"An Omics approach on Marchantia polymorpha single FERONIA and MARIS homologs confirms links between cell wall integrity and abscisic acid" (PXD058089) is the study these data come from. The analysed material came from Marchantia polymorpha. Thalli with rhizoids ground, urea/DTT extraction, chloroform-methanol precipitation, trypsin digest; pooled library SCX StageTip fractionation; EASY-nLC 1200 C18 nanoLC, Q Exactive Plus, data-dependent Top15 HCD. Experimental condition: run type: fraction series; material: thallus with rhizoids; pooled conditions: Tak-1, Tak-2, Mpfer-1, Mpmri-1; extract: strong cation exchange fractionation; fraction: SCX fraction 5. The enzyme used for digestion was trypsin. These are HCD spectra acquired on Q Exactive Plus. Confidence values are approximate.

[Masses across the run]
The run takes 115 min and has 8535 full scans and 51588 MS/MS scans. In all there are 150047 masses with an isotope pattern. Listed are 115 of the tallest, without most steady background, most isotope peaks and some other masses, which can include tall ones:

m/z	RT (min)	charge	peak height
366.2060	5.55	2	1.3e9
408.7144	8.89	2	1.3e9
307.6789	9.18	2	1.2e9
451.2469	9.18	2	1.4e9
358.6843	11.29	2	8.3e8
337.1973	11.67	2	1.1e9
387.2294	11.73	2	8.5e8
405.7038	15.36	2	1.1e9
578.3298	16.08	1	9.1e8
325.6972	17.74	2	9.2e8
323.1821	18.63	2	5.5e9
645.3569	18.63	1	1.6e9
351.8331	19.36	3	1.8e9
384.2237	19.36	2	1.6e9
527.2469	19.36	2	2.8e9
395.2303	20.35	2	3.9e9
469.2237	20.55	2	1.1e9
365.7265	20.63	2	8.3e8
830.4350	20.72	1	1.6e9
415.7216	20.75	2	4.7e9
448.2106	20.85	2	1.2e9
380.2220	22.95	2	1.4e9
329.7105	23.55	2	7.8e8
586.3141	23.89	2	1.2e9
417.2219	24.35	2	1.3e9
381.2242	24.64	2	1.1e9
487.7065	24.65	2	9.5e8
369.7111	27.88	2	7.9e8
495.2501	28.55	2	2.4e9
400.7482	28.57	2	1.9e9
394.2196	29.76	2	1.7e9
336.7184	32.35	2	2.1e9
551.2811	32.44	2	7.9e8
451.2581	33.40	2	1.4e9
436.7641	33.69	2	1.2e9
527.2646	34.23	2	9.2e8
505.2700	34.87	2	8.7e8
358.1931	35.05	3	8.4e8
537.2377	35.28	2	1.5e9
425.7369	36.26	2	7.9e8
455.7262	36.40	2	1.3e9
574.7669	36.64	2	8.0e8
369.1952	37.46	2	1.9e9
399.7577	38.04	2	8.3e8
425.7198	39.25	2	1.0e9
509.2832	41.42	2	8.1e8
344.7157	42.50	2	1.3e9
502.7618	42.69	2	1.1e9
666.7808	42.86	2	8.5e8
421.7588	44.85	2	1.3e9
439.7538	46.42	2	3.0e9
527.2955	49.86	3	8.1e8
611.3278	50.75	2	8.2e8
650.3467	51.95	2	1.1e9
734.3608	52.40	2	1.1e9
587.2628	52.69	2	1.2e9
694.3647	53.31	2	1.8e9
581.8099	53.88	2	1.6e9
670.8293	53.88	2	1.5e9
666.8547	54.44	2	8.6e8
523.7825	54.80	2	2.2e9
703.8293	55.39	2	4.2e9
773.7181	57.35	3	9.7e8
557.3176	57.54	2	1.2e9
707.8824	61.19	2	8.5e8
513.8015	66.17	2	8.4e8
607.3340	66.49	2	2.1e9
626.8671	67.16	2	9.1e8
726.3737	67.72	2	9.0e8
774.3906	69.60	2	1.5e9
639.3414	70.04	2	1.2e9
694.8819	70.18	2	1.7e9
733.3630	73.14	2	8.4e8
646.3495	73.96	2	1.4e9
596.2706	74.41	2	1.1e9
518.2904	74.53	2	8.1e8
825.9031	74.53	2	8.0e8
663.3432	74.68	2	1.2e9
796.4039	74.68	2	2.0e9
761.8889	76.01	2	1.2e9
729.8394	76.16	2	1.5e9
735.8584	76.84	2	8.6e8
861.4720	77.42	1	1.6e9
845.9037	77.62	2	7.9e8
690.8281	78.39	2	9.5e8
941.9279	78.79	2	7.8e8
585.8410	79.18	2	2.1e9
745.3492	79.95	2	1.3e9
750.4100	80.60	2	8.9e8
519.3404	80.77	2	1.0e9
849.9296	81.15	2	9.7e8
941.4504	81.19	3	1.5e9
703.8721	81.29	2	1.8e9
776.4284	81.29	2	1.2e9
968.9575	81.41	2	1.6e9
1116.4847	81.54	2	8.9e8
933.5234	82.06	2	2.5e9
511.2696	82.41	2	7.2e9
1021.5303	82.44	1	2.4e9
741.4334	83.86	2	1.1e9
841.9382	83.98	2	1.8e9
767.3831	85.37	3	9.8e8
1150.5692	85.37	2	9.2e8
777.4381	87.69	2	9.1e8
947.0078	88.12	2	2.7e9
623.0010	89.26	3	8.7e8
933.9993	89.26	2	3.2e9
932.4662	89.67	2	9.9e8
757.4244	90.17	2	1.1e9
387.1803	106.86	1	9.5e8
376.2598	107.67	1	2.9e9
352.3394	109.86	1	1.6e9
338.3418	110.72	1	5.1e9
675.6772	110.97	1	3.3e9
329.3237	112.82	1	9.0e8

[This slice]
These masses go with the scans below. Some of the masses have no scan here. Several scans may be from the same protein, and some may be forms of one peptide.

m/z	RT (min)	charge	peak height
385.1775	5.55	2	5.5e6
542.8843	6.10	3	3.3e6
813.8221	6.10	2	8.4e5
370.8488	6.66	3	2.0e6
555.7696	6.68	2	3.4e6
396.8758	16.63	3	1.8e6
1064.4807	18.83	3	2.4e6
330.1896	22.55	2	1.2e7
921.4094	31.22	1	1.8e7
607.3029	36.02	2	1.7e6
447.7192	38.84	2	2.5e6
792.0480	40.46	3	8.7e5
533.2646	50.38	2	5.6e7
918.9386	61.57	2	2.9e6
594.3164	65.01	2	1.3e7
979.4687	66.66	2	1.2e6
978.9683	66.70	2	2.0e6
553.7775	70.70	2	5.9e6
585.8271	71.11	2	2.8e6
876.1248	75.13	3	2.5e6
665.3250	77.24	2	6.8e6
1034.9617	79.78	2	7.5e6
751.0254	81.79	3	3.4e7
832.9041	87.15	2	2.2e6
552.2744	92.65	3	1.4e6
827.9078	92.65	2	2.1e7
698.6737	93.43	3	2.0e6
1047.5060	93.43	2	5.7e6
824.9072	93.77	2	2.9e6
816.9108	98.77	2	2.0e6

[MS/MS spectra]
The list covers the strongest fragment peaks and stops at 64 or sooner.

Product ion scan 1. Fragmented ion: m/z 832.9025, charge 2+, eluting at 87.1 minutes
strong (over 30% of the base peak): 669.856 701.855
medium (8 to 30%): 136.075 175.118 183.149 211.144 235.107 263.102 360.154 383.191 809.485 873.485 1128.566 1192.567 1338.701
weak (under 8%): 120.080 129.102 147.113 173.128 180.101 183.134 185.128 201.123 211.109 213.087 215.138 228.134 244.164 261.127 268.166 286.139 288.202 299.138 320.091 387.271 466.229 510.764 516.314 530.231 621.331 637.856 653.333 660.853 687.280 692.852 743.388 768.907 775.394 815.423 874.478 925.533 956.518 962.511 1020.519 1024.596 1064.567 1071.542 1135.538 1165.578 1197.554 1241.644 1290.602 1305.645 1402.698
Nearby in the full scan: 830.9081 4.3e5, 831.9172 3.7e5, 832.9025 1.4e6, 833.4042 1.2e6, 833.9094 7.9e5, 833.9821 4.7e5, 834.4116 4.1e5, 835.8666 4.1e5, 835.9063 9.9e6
What it could be:
1) DFPLGDM[Oxidation]PM[Oxidation]LEVLR 99%
From: Imidazole glycerol phosphate synthase hisHF (AXG93_2175s1650, A0A176W7H7)
Identified fragments: 120.080 = imm F; 175.118 = y1; 183.149 = internal PL-CO; 211.144 = internal PL; 235.107 = a2; 261.127 = internal M[Oxidation]L; 263.102 = b2; 268.166 = internal PLG; 286.139 = internal LGD; 288.202 = y2; 320.091 = internal GDM[Oxidation]; 360.154 = b3; 383.191 = internal PLGD; 387.271 = y3; 510.764 = y8++; 516.314 = y4; 621.331 = y11-CH4SO++; 653.333 = y11++; 669.856 = y12-CH4SO++; 692.852 = y12-H2O++; 701.855 = y12++; 743.388 = y13-CH4SO++; 775.394 = y13++; 809.485 = y7-CH4SO; 873.485 = y7; 956.518 = y8-CH4SO; 1020.519 = y8; 1071.542 = y9-CH4SO; 1128.566 = y10-CH4SO; 1135.538 = y9; 1192.567 = y10; 1305.645 = y11; 1338.701 = y12-CH4SO; 1402.698 = y12

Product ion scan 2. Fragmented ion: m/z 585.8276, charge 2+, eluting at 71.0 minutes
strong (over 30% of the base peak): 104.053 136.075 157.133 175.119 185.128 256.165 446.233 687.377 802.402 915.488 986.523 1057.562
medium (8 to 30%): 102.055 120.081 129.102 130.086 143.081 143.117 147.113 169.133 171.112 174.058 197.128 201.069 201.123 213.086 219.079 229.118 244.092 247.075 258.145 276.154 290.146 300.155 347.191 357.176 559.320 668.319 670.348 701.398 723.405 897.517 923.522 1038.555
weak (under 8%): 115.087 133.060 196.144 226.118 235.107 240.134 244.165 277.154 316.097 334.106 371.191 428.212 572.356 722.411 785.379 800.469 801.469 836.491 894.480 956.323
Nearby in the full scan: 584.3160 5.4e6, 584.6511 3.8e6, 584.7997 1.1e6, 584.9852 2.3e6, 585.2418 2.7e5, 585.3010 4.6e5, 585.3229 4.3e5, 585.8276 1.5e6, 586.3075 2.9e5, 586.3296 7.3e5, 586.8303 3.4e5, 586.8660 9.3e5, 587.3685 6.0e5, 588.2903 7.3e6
What it could be:
1) IAALDQLGVDR 99%
From: ABC1 atypical kinase-like domain-containing protein (AXG93_3253s1000, A0A176WPK7)
Identified fragments: 115.087 = internal AA-CO; 143.081 = internal AA; 143.117 = internal LG-CO; 157.133 = a2; 171.112 = internal LG; 175.119 = y1; 185.128 = b2; 201.123 = internal LD-CO; 229.118 = internal LD; 244.092 = internal DQ; 256.165 = b3; 290.146 = y2; 300.155 = internal ALD; 357.176 = internal LDQ; 371.191 = internal AALD; 428.212 = internal ALDQ; 446.233 = y4; 559.320 = y5; 670.348 = y6-NH3; 687.377 = y6; 785.379 = y7-NH3; 802.402 = y7; 915.488 = y8; 986.523 = y9; 1057.562 = y10

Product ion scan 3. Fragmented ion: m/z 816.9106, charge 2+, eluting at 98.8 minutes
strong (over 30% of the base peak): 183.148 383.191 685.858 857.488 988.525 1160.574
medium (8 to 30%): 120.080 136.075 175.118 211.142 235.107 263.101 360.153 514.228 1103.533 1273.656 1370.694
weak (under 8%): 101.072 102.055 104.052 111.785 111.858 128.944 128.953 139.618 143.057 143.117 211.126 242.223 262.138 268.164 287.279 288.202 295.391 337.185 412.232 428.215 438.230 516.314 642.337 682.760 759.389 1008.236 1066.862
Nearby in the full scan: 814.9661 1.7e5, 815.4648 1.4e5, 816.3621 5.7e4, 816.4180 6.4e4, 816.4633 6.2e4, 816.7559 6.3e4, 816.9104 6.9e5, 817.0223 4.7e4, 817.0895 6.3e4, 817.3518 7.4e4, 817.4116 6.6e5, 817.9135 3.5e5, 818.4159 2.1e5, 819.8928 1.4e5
Against scan 1, this peptide measures about 31.98 Da lighter. The peaks in common include that scan's b2, b3, y1, y2 and y4. Shifted by that mass, divided by the ion's charge: that scan's y8 to 988.525, y10 to 1160.574, y11 to 1273.656, y12++ to 685.858, y13++ to 759.389.
What it could be:
1) DFPLGDMPMLEVLR 99%
From: Imidazole glycerol phosphate synthase hisHF (AXG93_2175s1650, A0A176W7H7)
Identified fragments: 102.055 = imm E; 104.052 = imm M; 120.080 = imm F; 175.118 = y1; 183.148 = internal PL-CO; 211.142 = internal PL; 235.107 = a2; 263.101 = b2; 268.164 = internal PLG; 288.202 = y2; 360.153 = b3; 383.191 = internal PLGD; 514.228 = internal PLGDM; 516.314 = y4; 685.858 = y12++; 759.389 = y13++; 857.488 = y7; 988.525 = y8; 1160.574 = y10; 1273.656 = y11

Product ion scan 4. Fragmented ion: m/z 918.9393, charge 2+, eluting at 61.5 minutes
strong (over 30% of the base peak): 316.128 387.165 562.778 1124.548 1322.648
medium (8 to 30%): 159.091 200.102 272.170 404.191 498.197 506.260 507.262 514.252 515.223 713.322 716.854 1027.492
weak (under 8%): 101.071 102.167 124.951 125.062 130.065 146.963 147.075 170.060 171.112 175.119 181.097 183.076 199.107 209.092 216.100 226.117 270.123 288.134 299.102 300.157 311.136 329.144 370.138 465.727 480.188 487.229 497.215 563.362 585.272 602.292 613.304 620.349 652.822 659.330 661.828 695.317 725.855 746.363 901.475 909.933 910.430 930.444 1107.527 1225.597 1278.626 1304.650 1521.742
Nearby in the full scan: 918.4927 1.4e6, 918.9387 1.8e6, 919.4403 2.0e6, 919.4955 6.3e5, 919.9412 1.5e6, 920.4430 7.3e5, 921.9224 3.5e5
What it could be:
1) WEAQPTPPPSSNC[Carbamidomethyl]IPR 99%
From: Nitrile-specifier protein 5 (AXG93_3096s1060, A0A176W8R0)
Identified fragments: 101.071 = imm Q; 159.091 = imm W; 171.112 = internal PT-CO; 175.119 = y1; 181.097 = internal PT-H2O; 199.107 = internal PT; 200.102 = internal AQ; 226.117 = internal QP; 272.170 = y2; 288.134 = a2; 311.136 = internal EAQ-H2O; 316.128 = b2; 329.144 = internal EAQ; 387.165 = b3; 465.727 = y8++; 487.229 = a4; 497.215 = b4-H2O; 498.197 = b4-NH3; 514.252 = y9++; 515.223 = b4; 562.778 = y10++; 613.304 = y11++; 652.822 = y12-H2O++; 659.330 = y5; 661.828 = y12++; 695.317 = b6-H2O; 713.322 = b6; 716.854 = y13-H2O++; 725.855 = y13++; 746.363 = y6; 909.933 = precursor-H2O++; 910.430 = precursor-NH3++; 930.444 = y8; 1027.492 = y9; 1107.527 = y10-NH3; 1124.548 = y10; 1225.597 = y11; 1322.648 = y12; 1521.742 = y14

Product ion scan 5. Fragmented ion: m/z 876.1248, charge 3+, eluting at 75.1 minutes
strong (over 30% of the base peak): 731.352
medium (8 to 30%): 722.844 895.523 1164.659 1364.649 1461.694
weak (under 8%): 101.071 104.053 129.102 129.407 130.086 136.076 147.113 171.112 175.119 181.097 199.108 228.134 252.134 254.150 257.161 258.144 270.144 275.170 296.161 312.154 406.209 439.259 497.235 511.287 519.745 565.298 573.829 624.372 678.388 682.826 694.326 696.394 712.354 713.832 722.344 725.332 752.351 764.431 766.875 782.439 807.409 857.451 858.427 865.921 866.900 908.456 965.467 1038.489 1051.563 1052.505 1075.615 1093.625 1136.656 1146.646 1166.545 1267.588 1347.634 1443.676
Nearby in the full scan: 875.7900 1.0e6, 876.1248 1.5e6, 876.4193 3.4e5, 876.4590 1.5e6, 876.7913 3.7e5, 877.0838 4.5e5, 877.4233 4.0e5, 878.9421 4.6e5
What it could be:
1) KAPVDIGTLPTAPPTNSGTLNSSMQK at M+1 99%
From: Uncharacterized protein (AXG93_891s1090, A0A176VM21)
Identified fragments: 101.071 = imm Q; 104.053 = imm M; 129.102 = y1-H2O; 130.086 = y1-NH3; 147.113 = y1; 171.112 = internal IG; 181.097 = internal PT-H2O; 199.108 = internal PT; 228.134 = internal LN; 252.134 = internal PTA-H2O; 257.161 = y2-H2O; 258.144 = y2-NH3; 270.144 = internal PTA; 275.170 = y2; 296.161 = internal PPT; 312.154 = internal PVD; 406.209 = y3; 439.259 = b9-H2O++; 497.235 = internal PPTNS; 511.287 = b5; 565.298 = internal PTAPPT; 573.829 = b12-H2O++; 624.372 = b6; 682.826 = y13++; 694.326 = y6; 722.344 = y14-H2O++; 722.844 = y14-NH3++; 731.352 = y14++; 764.431 = b8-H2O; 766.875 = y15++; 782.439 = b8; 807.409 = y7; 865.921 = y17++; 895.523 = b9; 908.456 = y8; 965.467 = y9; 1052.505 = y10; 1075.615 = b11-H2O; 1093.625 = b11; 1146.646 = b12-H2O; 1164.659 = b12; 1166.545 = y11; 1267.588 = y12; 1347.634 = y13-NH3; 1364.649 = y13; 1443.676 = y14-H2O; 1461.694 = y14

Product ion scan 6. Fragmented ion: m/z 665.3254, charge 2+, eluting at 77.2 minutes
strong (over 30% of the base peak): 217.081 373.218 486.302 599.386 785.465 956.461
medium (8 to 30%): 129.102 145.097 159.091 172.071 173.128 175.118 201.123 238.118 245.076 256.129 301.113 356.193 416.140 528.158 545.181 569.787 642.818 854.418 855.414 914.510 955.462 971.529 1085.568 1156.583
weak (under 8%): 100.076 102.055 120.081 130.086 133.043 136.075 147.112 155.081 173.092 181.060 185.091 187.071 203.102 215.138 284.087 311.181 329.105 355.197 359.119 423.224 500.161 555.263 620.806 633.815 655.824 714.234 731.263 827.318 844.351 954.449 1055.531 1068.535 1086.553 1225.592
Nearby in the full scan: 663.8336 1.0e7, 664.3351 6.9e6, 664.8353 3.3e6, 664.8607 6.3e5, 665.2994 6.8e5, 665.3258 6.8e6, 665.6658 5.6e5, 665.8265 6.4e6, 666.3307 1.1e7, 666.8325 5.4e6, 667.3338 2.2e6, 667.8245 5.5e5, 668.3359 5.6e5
What it could be:
1) DENGEWILPTR 99%
From: Fungal lipase-type domain-containing protein (AXG93_3036s1290, A0A176W9C8)
Identified fragments: 102.055 = imm E; 159.091 = imm W; 172.071 = internal NG; 175.118 = y1; 187.071 = internal GE; 217.081 = a2; 245.076 = b2; 301.113 = internal ENG; 356.193 = y3-NH3; 359.119 = b3; 373.218 = y3; 416.140 = b4; 486.302 = y4; 528.158 = b5-NH3; 545.181 = b5; 599.386 = y5; 714.234 = b6-NH3; 731.263 = b6; 785.465 = y6; 827.318 = b7-NH3; 844.351 = b7; 914.510 = y7; 971.529 = y8; 1068.535 = y9-NH3; 1085.568 = y9

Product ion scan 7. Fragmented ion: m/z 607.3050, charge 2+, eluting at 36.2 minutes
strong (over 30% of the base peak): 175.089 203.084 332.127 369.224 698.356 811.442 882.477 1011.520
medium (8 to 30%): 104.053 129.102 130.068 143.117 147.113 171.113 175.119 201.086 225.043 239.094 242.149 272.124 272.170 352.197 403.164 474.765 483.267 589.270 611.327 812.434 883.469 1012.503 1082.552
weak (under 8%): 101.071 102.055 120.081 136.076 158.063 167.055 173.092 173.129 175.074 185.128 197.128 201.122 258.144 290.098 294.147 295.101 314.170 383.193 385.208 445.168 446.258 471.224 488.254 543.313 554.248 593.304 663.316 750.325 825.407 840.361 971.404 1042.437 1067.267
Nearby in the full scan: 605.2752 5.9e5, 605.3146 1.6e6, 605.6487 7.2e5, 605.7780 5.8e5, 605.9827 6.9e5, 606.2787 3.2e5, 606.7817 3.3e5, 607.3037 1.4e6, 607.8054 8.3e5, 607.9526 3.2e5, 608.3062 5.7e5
What it could be:
1) MAEALSQNPPR 99%
From: Uncharacterized protein (AXG93_891s1090, A0A176VM21)
Identified fragments: 101.071 = imm Q; 102.055 = imm E; 104.053 = imm M; 173.092 = internal AE-CO; 173.129 = internal LS-CO; 175.089 = a2; 175.119 = y1; 185.128 = internal AL; 201.086 = internal AE; 201.122 = internal LS; 203.084 = b2; 272.124 = internal AEA; 272.170 = y2; 314.170 = internal EAL; 332.127 = b3; 352.197 = y3-NH3; 369.224 = y3; 385.208 = internal AEAL; 403.164 = b4; 483.267 = y4; 611.327 = y5; 698.356 = y6; 811.442 = y7; 882.477 = y8; 1011.520 = y9; 1082.552 = y10

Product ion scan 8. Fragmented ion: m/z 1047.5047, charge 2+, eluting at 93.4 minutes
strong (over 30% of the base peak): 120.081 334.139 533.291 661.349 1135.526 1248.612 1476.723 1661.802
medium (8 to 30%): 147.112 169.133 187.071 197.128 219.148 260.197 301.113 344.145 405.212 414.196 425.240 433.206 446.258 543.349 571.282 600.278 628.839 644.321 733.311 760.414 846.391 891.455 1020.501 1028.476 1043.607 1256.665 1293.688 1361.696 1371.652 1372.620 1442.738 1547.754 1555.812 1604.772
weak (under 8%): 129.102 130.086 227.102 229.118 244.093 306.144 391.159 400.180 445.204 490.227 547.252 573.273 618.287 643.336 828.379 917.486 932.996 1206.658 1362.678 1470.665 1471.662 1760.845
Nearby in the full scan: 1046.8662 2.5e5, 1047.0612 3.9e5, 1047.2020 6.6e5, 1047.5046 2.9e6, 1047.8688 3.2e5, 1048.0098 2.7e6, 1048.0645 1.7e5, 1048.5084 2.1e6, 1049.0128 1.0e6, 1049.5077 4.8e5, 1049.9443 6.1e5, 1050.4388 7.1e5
What it could be:
1) GEFVGGADILDEMVQSGEIK 99%
From: Glutaredoxin domain-containing protein (AXG93_773s1130, A0A176WA22)
Identified fragments: 120.081 = imm F; 129.102 = y1-H2O; 130.086 = y1-NH3; 147.112 = y1; 187.071 = b2; 229.118 = internal DI; 244.093 = internal GAD; 260.197 = y2; 301.113 = internal GGAD; 306.144 = a3; 334.139 = b3; 405.212 = a4; 433.206 = b4; 446.258 = y4; 490.227 = b5; 533.291 = y5; 547.252 = b6; 600.278 = b7-H2O; 618.287 = b7; 643.336 = y6-H2O; 644.321 = y6-NH3; 661.349 = y6; 733.311 = b8; 760.414 = y7; 828.379 = b9-H2O; 846.391 = b9; 891.455 = y8; 1020.501 = y9; 1135.526 = y10; 1248.612 = y11; 1361.696 = y12; 1476.723 = y13; 1547.754 = y14; 1604.772 = y15; 1661.802 = y16; 1760.845 = y17

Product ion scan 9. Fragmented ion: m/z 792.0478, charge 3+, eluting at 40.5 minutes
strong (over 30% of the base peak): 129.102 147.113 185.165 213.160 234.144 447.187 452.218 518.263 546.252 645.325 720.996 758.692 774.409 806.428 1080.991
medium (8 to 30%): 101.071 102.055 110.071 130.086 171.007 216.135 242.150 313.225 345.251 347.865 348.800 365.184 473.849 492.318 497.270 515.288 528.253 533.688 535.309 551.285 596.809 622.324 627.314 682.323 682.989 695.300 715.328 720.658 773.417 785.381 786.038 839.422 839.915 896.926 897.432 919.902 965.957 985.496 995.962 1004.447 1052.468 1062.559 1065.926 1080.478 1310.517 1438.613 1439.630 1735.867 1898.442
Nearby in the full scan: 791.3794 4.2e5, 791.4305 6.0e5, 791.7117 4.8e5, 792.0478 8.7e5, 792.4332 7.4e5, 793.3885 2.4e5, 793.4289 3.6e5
What it could be:
1) VIDDHDGTAQEEGAKGDVSTISK at M+2 90%
From: Uncharacterized protein (AXG93_4876s1000, A0A176WCE6)
Identified fragments: 101.071 = imm Q; 102.055 = imm E; 110.071 = imm H; 129.102 = y1-H2O; 130.086 = y1-NH3; 147.113 = y1; 185.165 = a2; 213.160 = b2; 216.135 = y2-H2O; 234.144 = y2; 535.309 = y5; 682.323 = y20+++; 695.300 = b6; 720.658 = y21+++; 720.996 = y21+++ M+1; 785.381 = precursor-H2O+++; 806.428 = y8; 839.422 = y17++; 896.926 = y18++; 897.432 = y18++ M+1; 1004.447 = b20-H2O++; 1052.468 = b10; 1080.478 = y21++; 1438.613 = b14

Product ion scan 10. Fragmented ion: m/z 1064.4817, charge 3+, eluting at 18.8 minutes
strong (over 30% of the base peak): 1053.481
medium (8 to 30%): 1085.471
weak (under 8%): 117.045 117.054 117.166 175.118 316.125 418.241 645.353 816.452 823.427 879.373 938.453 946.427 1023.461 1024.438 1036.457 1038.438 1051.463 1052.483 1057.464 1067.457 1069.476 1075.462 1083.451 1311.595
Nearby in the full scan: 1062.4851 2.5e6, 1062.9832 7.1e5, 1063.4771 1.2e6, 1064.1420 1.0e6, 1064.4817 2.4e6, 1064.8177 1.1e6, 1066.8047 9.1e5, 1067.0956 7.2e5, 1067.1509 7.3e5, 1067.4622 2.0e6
What it could be: no confident match

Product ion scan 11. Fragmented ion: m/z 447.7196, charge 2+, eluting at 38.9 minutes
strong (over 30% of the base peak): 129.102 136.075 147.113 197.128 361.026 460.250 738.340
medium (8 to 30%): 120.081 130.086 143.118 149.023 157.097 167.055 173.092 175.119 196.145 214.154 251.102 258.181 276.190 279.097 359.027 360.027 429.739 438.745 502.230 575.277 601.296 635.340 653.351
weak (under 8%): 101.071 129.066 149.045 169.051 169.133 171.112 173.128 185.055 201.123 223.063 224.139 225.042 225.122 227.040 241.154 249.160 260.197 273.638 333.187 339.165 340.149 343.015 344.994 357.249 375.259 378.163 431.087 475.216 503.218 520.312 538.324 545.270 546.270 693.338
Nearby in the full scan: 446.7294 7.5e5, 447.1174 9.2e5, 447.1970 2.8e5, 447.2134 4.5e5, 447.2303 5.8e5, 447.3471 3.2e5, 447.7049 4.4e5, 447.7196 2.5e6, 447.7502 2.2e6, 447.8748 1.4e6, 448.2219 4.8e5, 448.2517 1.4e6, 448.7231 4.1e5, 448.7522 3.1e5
What it could be:
1) GVYDGLDR 95%
From: Uncharacterized protein (AXG93_891s1090, A0A176VM21)
Identified fragments: 129.102 = a2; 136.075 = imm Y; 157.097 = b2; 175.119 = y1; 378.163 = internal VYD; 460.250 = y4; 575.277 = y5; 738.340 = y6

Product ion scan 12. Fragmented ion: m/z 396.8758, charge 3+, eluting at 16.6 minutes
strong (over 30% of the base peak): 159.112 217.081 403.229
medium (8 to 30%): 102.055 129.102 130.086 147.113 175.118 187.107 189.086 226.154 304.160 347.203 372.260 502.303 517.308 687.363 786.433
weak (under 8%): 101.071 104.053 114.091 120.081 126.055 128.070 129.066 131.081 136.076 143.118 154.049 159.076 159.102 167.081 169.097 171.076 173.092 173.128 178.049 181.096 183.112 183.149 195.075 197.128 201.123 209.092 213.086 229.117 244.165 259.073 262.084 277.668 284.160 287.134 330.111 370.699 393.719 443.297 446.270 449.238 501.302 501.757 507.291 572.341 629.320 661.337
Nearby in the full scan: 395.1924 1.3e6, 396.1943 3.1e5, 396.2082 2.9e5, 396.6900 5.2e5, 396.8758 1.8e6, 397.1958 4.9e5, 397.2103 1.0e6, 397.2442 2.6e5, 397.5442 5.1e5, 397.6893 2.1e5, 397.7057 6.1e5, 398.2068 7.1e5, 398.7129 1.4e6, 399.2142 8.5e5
What it could be:
1) SVSEVDEAPKK 98%
From: RNase III domain-containing protein (Mp_1g04540, A0AAF6ALH3)
Identified fragments: 102.055 = imm E; 129.102 = y1-H2O; 130.086 = y1-NH3; 147.113 = y1; 159.112 = a2; 169.097 = b2-H2O; 187.107 = b2; 277.668 = y5-H2O++; 372.260 = y3; 393.719 = y7++; 443.297 = y4; 449.238 = y8-H2O++; 501.757 = y9++; 572.341 = y5; 687.363 = y6; 786.433 = y7

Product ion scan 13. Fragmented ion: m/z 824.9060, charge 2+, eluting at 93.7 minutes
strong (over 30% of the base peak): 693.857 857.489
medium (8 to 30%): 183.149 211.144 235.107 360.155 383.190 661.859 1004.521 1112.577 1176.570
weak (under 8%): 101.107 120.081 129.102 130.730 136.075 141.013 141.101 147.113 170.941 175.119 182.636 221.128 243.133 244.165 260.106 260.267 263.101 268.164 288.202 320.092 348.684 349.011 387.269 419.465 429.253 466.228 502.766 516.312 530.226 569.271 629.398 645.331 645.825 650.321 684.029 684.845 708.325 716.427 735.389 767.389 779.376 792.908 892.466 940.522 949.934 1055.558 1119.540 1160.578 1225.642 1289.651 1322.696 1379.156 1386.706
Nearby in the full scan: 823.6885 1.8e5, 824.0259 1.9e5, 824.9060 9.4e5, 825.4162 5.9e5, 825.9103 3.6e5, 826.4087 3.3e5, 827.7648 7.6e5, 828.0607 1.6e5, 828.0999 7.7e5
Compared with scan 1, this peptide measures about 15.99 Da lighter. Shared peaks include scan 1's b2, b3, y1, y2, y3 and y4. Moved by the same mass, divided by the ion's charge: scan 1's y7 to 857.489, y8 to 1004.521, y8++ to 502.766, y9 to 1119.540, y10 to 1176.570.
What it could be:
1) DFPLGDM[Oxidation]PMLEVLR 99%
From: Imidazole glycerol phosphate synthase hisHF (AXG93_2175s1650, A0A176W7H7)
Identified fragments: 120.081 = imm F; 175.119 = y1; 183.149 = internal PL-CO; 211.144 = internal PL; 235.107 = a2; 243.133 = internal LE; 263.101 = b2; 268.164 = internal PLG; 288.202 = y2; 320.092 = internal GDM[Oxidation]; 360.155 = b3; 383.190 = internal PLGD; 387.269 = y3; 429.253 = y7++; 502.766 = y8++; 516.312 = y4; 530.226 = internal PLGDM[Oxidation]; 629.398 = y5; 645.331 = y11++; 661.859 = y12-CH4SO++; 684.845 = y12-H2O++; 693.857 = y12++; 735.389 = y13-CH4SO++; 767.389 = y13++; 792.908 = precursor-CH4SO++; 857.489 = y7; 940.522 = y8-CH4SO; 1004.521 = y8; 1055.558 = y9-CH4SO; 1112.577 = y10-CH4SO; 1119.540 = y9; 1176.570 = y10; 1289.651 = y11; 1386.706 = y12

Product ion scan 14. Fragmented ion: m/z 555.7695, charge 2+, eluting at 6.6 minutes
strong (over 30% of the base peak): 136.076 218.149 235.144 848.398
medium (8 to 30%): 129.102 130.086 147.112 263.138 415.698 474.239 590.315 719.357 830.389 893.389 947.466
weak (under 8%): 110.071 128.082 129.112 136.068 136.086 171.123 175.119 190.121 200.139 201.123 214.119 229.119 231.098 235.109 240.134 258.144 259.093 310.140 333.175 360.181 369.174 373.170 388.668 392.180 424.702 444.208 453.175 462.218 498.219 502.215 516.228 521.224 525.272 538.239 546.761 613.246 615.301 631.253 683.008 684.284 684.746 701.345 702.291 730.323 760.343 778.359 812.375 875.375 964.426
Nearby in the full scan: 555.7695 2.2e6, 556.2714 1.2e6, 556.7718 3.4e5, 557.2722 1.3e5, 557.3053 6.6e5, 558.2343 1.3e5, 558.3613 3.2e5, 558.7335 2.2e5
What it could be:
1) YVEEKEDAK 99%
From: Fungal lipase-type domain-containing protein (AXG93_3036s1290, A0A176W9C8)
Identified fragments: 129.102 = y1-H2O; 130.086 = y1-NH3; 136.076 = imm Y; 147.112 = y1; 200.139 = y2-H2O; 201.123 = y2-NH3; 218.149 = y2; 229.119 = internal VE; 231.098 = internal EE-CO; 235.144 = a2; 240.134 = internal EK-H2O; 258.144 = internal EK; 259.093 = internal EE; 263.138 = b2; 333.175 = y3; 360.181 = y6++; 373.170 = internal KED; 392.180 = b3; 415.698 = y7-H2O++; 424.702 = y7++; 444.208 = y4-H2O; 462.218 = y4; 474.239 = y8++; 502.215 = internal EKED; 516.228 = internal EEKE; 521.224 = b4; 546.761 = precursor-H2O++; 590.315 = y5; 701.345 = y6-H2O; 719.357 = y6; 760.343 = b6-H2O; 778.359 = b6; 830.389 = y7-H2O; 848.398 = y7; 875.375 = b7-H2O; 893.389 = b7; 947.466 = y8; 964.426 = b8

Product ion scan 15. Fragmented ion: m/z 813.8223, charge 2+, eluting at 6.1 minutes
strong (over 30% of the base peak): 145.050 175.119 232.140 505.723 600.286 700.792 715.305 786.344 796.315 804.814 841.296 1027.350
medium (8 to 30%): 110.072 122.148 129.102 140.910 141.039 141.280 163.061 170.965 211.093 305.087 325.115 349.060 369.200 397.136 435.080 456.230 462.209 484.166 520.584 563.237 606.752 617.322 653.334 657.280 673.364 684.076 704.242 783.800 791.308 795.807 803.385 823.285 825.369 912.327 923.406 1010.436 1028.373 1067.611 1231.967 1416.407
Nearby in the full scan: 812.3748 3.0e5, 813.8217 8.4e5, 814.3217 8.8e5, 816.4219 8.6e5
What it could be:
1) [Gln->pyro-Glu]-QDSTSDSHADGSSHGR 99%
From: Fungal lipase-type domain-containing protein (AXG93_3036s1290, A0A176W9C8)
Identified fragments: 110.072 = imm H; 175.119 = y1; 232.140 = y2; 369.200 = y3; 397.136 = b4-H2O; 456.230 = y4; 462.209 = y9++; 484.166 = b5-H2O; 505.723 = y10++; 563.237 = y11++; 600.286 = y6; 606.752 = y12++; 657.280 = y13++; 700.792 = y14++; 704.242 = b7; 715.305 = y7; 786.344 = y8; 804.814 = precursor-H2O++; 823.285 = b8-H2O; 841.296 = b8; 912.327 = b9; 923.406 = y9; 1010.436 = y10; 1027.350 = b10

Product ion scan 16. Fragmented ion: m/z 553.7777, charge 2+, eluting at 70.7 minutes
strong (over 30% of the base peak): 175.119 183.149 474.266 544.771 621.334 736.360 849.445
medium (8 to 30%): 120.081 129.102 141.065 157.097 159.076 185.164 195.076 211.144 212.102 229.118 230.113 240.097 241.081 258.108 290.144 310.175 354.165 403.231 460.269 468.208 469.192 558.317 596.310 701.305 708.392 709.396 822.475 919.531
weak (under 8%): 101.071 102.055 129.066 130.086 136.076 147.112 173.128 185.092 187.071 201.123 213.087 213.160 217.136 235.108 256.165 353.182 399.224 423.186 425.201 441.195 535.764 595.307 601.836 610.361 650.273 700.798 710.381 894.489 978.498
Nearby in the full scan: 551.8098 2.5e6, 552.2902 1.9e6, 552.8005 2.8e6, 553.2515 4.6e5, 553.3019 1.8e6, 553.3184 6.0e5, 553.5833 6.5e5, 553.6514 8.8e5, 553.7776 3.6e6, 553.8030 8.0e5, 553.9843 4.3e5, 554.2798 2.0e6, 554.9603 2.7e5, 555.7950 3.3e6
What it could be:
1) QELDFALDR 99%
From: peptidyl-tRNA hydrolase (AXG93_1712s1380, A0A176VYT2)
Identified fragments: 101.071 = a1; 102.055 = imm E; 120.081 = imm F; 175.119 = y1; 201.123 = internal LD-CO; 229.118 = internal LD; 230.113 = a2; 240.097 = b2-H2O; 241.081 = b2-NH3; 258.108 = b2; 290.144 = y2; 353.182 = b3-H2O; 354.165 = b3-NH3; 403.231 = y3; 468.208 = b4-H2O; 469.192 = b4-NH3; 474.266 = y4; 544.771 = precursor-H2O++; 621.334 = y5; 736.360 = y6; 849.445 = y7

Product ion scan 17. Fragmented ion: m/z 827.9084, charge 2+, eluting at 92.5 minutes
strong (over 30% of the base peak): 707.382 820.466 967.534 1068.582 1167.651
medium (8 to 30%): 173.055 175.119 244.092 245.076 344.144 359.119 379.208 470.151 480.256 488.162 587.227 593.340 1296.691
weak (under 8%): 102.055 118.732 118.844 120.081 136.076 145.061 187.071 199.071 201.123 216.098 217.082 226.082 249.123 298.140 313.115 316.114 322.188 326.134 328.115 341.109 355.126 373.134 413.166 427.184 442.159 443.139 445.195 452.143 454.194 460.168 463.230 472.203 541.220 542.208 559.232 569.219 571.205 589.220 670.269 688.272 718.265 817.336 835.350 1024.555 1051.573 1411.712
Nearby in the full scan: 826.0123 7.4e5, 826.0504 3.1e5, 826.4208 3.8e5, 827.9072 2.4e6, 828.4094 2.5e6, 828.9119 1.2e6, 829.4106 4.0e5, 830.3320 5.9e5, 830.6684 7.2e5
What it could be:
1) DGADEVTFLNITGFR 99%
From: Imidazole glycerol phosphate synthase hisHF (AXG93_2175s1650, A0A176W7H7)
Identified fragments: 102.055 = imm E; 120.081 = imm F; 145.061 = a2; 173.055 = b2; 175.119 = y1; 187.071 = internal AD; 201.123 = internal VT; 216.098 = a3; 217.082 = internal DE-CO; 226.082 = b3-H2O; 244.092 = b3; 245.076 = internal DE; 249.123 = internal TF; 316.114 = internal ADE; 322.188 = y2; 326.134 = internal DEV-H2O; 341.109 = b4-H2O; 344.144 = internal DEV; 359.119 = b4; 373.134 = internal GADE; 379.208 = y3; 445.195 = internal DEVT; 460.168 = a5; 463.230 = y4-NH3; 470.151 = b5-H2O; 480.256 = y4; 488.162 = b5; 559.232 = a6; 569.219 = b6-H2O; 587.227 = b6; 593.340 = y5; 670.269 = b7-H2O; 688.272 = b7; 707.382 = y6; 817.336 = b8-H2O; 820.466 = y7; 835.350 = b8; 967.534 = y8; 1068.582 = y9; 1167.651 = y10; 1296.691 = y11; 1411.712 = y12

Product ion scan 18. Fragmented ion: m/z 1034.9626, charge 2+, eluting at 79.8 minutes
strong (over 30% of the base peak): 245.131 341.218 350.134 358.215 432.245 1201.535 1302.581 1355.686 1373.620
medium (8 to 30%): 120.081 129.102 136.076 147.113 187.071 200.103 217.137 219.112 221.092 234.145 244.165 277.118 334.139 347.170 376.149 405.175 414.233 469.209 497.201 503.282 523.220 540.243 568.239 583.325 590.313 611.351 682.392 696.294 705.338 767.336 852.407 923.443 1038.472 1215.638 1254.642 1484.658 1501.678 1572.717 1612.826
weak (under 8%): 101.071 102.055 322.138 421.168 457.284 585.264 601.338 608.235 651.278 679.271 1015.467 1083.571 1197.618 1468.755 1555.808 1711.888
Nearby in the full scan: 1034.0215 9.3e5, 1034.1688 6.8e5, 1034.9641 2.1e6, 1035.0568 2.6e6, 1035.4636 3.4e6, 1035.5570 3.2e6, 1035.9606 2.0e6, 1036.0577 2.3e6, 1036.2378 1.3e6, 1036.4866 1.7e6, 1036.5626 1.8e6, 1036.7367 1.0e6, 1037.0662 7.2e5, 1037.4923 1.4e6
What it could be:
1) YGEFAQATYDAFDSAPTSK 99%
From: Fungal lipase-type domain-containing protein (AXG93_3036s1290, A0A176W9C8)
Identified fragments: 101.071 = imm Q; 102.055 = imm E; 120.081 = imm F; 129.102 = y1-H2O; 136.076 = imm Y; 147.113 = y1; 187.071 = internal GE; 200.103 = internal AQ; 219.112 = internal FA; 221.092 = b2; 234.145 = y2; 277.118 = internal EF; 322.138 = a3; 334.139 = internal GEF; 347.170 = internal FAQ; 350.134 = b3; 405.175 = internal GEFA; 414.233 = y4-H2O; 421.168 = internal AFDS; 432.245 = y4; 469.209 = a4; 497.201 = b4; 503.282 = y5; 540.243 = a5; 568.239 = b5; 590.313 = y6; 679.271 = b6-NH3; 696.294 = b6; 705.338 = y7; 767.336 = b7; 852.407 = y8; 923.443 = y9; 1038.472 = y10; 1201.535 = y11; 1302.581 = y12; 1373.620 = y13; 1484.658 = y14-NH3; 1501.678 = y14; 1572.717 = y15
Another precursor seems to contribute: MIIVGSITGNSNTVAGNVPPK, 2+, precursor 1035.06. Ions: 244.165 = y2; 245.131 = b2; 341.218 = y3; 358.215 = b3; 457.284 = b4; 601.338 = b6; 611.351 = y6; 682.392 = y7; 1083.571 = y11; 1197.618 = y12; 1254.642 = y13; 1355.686 = y14; 1555.808 = y16; 1612.826 = y17; 1711.888 = y18

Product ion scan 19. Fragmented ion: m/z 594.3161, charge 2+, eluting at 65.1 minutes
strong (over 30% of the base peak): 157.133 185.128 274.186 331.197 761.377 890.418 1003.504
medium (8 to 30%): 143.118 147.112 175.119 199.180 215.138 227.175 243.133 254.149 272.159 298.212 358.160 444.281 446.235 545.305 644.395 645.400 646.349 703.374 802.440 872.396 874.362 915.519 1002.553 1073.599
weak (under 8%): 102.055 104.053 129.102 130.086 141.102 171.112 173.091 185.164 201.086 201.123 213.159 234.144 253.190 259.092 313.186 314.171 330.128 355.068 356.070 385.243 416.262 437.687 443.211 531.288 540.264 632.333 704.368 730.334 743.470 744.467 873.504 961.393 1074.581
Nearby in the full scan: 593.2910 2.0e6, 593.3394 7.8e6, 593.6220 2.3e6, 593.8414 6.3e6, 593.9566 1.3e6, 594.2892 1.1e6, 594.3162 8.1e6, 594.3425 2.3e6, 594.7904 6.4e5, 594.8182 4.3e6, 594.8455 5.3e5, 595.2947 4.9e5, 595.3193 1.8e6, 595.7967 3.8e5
What it could be:
1) ALLEDTVGDVR 99%
From: Fungal lipase-type domain-containing protein (AXG93_3036s1290, A0A176W9C8)
Identified fragments: 102.055 = imm E; 157.133 = a2; 175.119 = y1; 185.128 = b2; 199.180 = internal LL-CO; 201.123 = internal TV; 215.138 = internal LE-CO; 227.175 = internal LL; 243.133 = internal LE; 274.186 = y2; 298.212 = b3; 358.160 = internal LED; 446.235 = y4; 545.305 = y5; 646.349 = y6; 761.377 = y7; 890.418 = y8; 1003.504 = y9
Another precursor seems to contribute: IAEEVSIIPSK, 2+, precursor 593.34. Ions: 147.112 = y1; 234.144 = y2; 314.171 = b3; 331.197 = y3; 443.211 = b4; 444.281 = y4; 644.395 = y6

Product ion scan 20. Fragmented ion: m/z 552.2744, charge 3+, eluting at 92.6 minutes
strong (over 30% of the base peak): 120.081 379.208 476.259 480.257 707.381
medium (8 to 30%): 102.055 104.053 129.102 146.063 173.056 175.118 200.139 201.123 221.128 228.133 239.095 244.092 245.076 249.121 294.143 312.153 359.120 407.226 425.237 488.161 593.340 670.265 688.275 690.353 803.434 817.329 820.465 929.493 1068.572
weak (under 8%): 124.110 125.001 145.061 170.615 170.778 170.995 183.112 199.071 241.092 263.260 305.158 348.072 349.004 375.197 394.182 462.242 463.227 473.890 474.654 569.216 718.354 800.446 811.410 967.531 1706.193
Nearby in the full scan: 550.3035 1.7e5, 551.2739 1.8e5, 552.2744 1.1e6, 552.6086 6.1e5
Same neutral mass as scan 17, in a different charge state and at about the same time. Shared peaks include that scan's y1, y3, y4, y5, y6, y7, y8 and y9.
What it could be:
1) DGADEVTFLNITGFR 99%
From: Imidazole glycerol phosphate synthase hisHF (AXG93_2175s1650, A0A176W7H7)
Identified fragments: 102.055 = imm E; 120.081 = imm F; 145.061 = a2; 173.056 = b2; 175.118 = y1; 183.112 = internal VT-H2O; 200.139 = internal LN-CO; 201.123 = internal VT; 221.128 = internal TF-CO; 228.133 = internal LN; 244.092 = b3; 245.076 = internal DE; 249.121 = internal TF; 305.158 = y2-NH3; 359.120 = b4; 379.208 = y3; 462.242 = y4-H2O; 463.227 = y4-NH3; 480.257 = y4; 488.161 = b5; 569.216 = b6-H2O; 593.340 = y5; 670.265 = b7-H2O; 688.275 = b7; 690.353 = y6-NH3; 707.381 = y6; 803.434 = y7-NH3; 817.329 = b8-H2O; 820.465 = y7; 967.531 = y8; 1068.572 = y9

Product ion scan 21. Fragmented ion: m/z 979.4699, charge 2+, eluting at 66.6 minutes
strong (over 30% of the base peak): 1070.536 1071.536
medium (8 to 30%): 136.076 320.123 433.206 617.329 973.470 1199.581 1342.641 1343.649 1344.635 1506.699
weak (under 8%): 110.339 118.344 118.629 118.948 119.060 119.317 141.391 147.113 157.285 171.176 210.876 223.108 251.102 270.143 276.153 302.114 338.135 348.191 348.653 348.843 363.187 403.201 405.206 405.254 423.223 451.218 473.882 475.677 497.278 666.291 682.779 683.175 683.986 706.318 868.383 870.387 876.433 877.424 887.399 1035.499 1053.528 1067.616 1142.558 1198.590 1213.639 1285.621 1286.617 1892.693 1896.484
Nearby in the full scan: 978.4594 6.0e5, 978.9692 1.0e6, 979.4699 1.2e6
What it could be:
1) YSSLYGSGAPPPLSSESEK at M+2 99%
From: Fungal lipase-type domain-containing protein (AXG93_3036s1290, A0A176W9C8)
Identified fragments: 136.076 = imm Y; 147.113 = y1; 223.108 = a2; 251.102 = b2; 276.153 = y2; 320.123 = b3-H2O; 338.135 = b3; 363.187 = y3; 423.223 = a4; 433.206 = b4-H2O; 451.218 = b4; 666.291 = y6; 868.383 = b9-H2O; 876.433 = y8; 973.470 = y9; 1070.536 = y10; 1071.536 = y10 M+1; 1198.590 = y12; 1285.621 = y13; 1286.617 = y13 M+1; 1342.641 = y14; 1343.649 = y14 M+1

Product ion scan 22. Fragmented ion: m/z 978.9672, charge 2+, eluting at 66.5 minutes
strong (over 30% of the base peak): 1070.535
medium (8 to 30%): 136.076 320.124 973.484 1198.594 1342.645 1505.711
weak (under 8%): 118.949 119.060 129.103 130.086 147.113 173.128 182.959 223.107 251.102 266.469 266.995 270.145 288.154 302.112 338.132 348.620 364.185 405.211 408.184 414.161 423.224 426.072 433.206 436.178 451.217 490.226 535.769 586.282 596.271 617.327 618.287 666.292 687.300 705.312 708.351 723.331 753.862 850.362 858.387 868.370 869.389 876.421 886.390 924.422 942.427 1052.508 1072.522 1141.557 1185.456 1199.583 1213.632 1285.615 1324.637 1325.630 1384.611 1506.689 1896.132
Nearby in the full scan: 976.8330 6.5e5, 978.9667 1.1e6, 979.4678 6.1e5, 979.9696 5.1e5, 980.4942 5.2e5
What it could be:
1) YSSLYGSGAPPPLSSESEK at M+1 99%
From: Fungal lipase-type domain-containing protein (AXG93_3036s1290, A0A176W9C8)
Identified fragments: 129.103 = y1-H2O; 130.086 = y1-NH3; 136.076 = imm Y; 147.113 = y1; 223.107 = a2; 251.102 = b2; 270.145 = internal SSL-H2O; 288.154 = internal SSL; 320.124 = b3-H2O; 338.132 = b3; 364.185 = internal SLY; 423.224 = a4; 433.206 = b4-H2O; 451.217 = b4; 535.769 = y10++; 596.271 = b5-H2O; 666.292 = y6; 868.370 = b9-H2O; 876.421 = y8; 886.390 = b9; 973.484 = y9; 1052.508 = y10-H2O; 1070.535 = y10; 1141.557 = y11; 1198.594 = y12; 1285.615 = y13; 1324.637 = y14-H2O; 1325.630 = y14-NH3; 1342.645 = y14; 1505.711 = y15

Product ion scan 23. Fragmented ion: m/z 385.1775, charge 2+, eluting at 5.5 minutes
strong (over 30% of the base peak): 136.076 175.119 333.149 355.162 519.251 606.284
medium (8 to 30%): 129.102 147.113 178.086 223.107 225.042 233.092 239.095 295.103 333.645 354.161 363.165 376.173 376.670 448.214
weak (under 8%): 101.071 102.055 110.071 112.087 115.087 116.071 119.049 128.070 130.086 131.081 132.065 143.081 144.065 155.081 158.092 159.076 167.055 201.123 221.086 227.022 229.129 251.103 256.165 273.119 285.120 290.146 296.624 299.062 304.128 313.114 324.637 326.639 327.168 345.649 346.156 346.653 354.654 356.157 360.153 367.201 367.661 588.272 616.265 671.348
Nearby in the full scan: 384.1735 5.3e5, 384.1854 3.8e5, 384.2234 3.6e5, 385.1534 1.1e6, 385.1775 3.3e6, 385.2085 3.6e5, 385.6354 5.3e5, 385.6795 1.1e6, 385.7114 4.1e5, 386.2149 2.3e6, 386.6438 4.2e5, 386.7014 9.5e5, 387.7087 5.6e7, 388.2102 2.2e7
What it could be:
1) YSAASDR 90%
From: Uncharacterized protein (AXG93_891s1090, A0A176VM21)
Identified fragments: 112.087 = imm R-NH3; 115.087 = internal AA-CO; 131.081 = internal SA-CO; 136.076 = imm Y; 143.081 = internal AA; 158.092 = y1-NH3; 159.076 = internal SA; 175.119 = y1; 223.107 = a2; 233.092 = b2-H2O; 251.103 = b2; 273.119 = y2-NH3; 290.146 = y2; 304.128 = b3-H2O; 360.153 = y3-NH3; 376.173 = precursor-H2O++; 448.214 = y4; 519.251 = y5; 588.272 = y6-H2O; 606.284 = y6

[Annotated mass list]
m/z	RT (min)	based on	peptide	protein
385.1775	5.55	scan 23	YSAASDR	Uncharacterized protein (A0A176VM21)
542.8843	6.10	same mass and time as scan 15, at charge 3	[Gln->pyro-Glu]-QDSTSDSHADGSSHGR	Fungal lipase-type domain-containing protein (A0A176W9C8)
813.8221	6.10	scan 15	[Gln->pyro-Glu]-QDSTSDSHADGSSHGR	Fungal lipase-type domain-containing protein (A0A176W9C8)
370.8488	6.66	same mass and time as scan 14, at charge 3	YVEEKEDAK	Fungal lipase-type domain-containing protein (A0A176W9C8)
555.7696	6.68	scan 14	YVEEKEDAK	Fungal lipase-type domain-containing protein (A0A176W9C8)
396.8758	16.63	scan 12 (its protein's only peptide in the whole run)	SVSEVDEAPKK	RNase III domain-containing protein (A0AAF6ALH3) (rests on one peptide)
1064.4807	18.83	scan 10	unassigned	-
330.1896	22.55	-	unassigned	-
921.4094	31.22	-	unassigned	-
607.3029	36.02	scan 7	MAEALSQNPPR	Uncharacterized protein (A0A176VM21)
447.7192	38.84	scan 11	GVYDGLDR	Uncharacterized protein (A0A176VM21)
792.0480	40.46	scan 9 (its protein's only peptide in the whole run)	VIDDHDGTAQEEGAKGDVSTISK at M+2	Uncharacterized protein (A0A176WCE6) (rests on one peptide)
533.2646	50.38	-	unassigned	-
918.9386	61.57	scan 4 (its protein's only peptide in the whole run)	WEAQPTPPPSSNC[Carbamidomethyl]IPR	Nitrile-specifier protein 5 (A0A176W8R0) (rests on one peptide)
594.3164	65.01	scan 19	ALLEDTVGDVR	Fungal lipase-type domain-containing protein (A0A176W9C8)
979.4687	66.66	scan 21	YSSLYGSGAPPPLSSESEK at M+2	Fungal lipase-type domain-containing protein (A0A176W9C8)
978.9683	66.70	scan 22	YSSLYGSGAPPPLSSESEK at M+1	Fungal lipase-type domain-containing protein (A0A176W9C8)
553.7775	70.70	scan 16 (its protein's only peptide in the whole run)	QELDFALDR	peptidyl-tRNA hydrolase (A0A176VYT2) (rests on one peptide)
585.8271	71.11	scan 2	IAALDQLGVDR	ABC1 atypical kinase-like domain-containing protein (A0A176WPK7)
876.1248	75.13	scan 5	KAPVDIGTLPTAPPTNSGTLNSSMQK at M+1	Uncharacterized protein (A0A176VM21)
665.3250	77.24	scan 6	DENGEWILPTR	Fungal lipase-type domain-containing protein (A0A176W9C8)
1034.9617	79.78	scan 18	YGEFAQATYDAFDSAPTSK	Fungal lipase-type domain-containing protein (A0A176W9C8)
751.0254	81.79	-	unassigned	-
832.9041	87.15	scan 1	DFPLGDM[Oxidation]PM[Oxidation]LEVLR	Imidazole glycerol phosphate synthase hisHF (A0A176W7H7)
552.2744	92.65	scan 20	DGADEVTFLNITGFR	Imidazole glycerol phosphate synthase hisHF (A0A176W7H7)
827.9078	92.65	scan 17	DGADEVTFLNITGFR	Imidazole glycerol phosphate synthase hisHF (A0A176W7H7)
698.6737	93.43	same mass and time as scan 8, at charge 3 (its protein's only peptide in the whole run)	GEFVGGADILDEMVQSGEIK	Glutaredoxin domain-containing protein (A0A176WA22) (rests on one peptide)
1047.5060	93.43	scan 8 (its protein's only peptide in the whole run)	GEFVGGADILDEMVQSGEIK	Glutaredoxin domain-containing protein (A0A176WA22) (rests on one peptide)
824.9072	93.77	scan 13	DFPLGDM[Oxidation]PMLEVLR	Imidazole glycerol phosphate synthase hisHF (A0A176W7H7)
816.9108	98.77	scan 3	DFPLGDMPMLEVLR	Imidazole glycerol phosphate synthase hisHF (A0A176W7H7)

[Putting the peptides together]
- Scans 1, 3, 13, 17 and 20: 2 peptides of Imidazole glycerol phosphate synthase hisHF (AXG93_2175s1650, A0A176W7H7). These scans cover residues 339-367 of its 599 residues.
- Scans 5, 7, 11 and 23: 4 peptides of Uncharacterized protein (AXG93_891s1090, A0A176VM21). These scans cover residues 119-125, 167-174, 259-284 and 414-424 of its 864 residues.
- Scans 6, 14, 15, 18, 19, 21 and 22: 6 peptides of Fungal lipase-type domain-containing protein (AXG93_3036s1290, A0A176W9C8). These scans cover residues 117-132, 147-165, 200-208, 248-266, 508-518 and 705-715 of its 760 residues.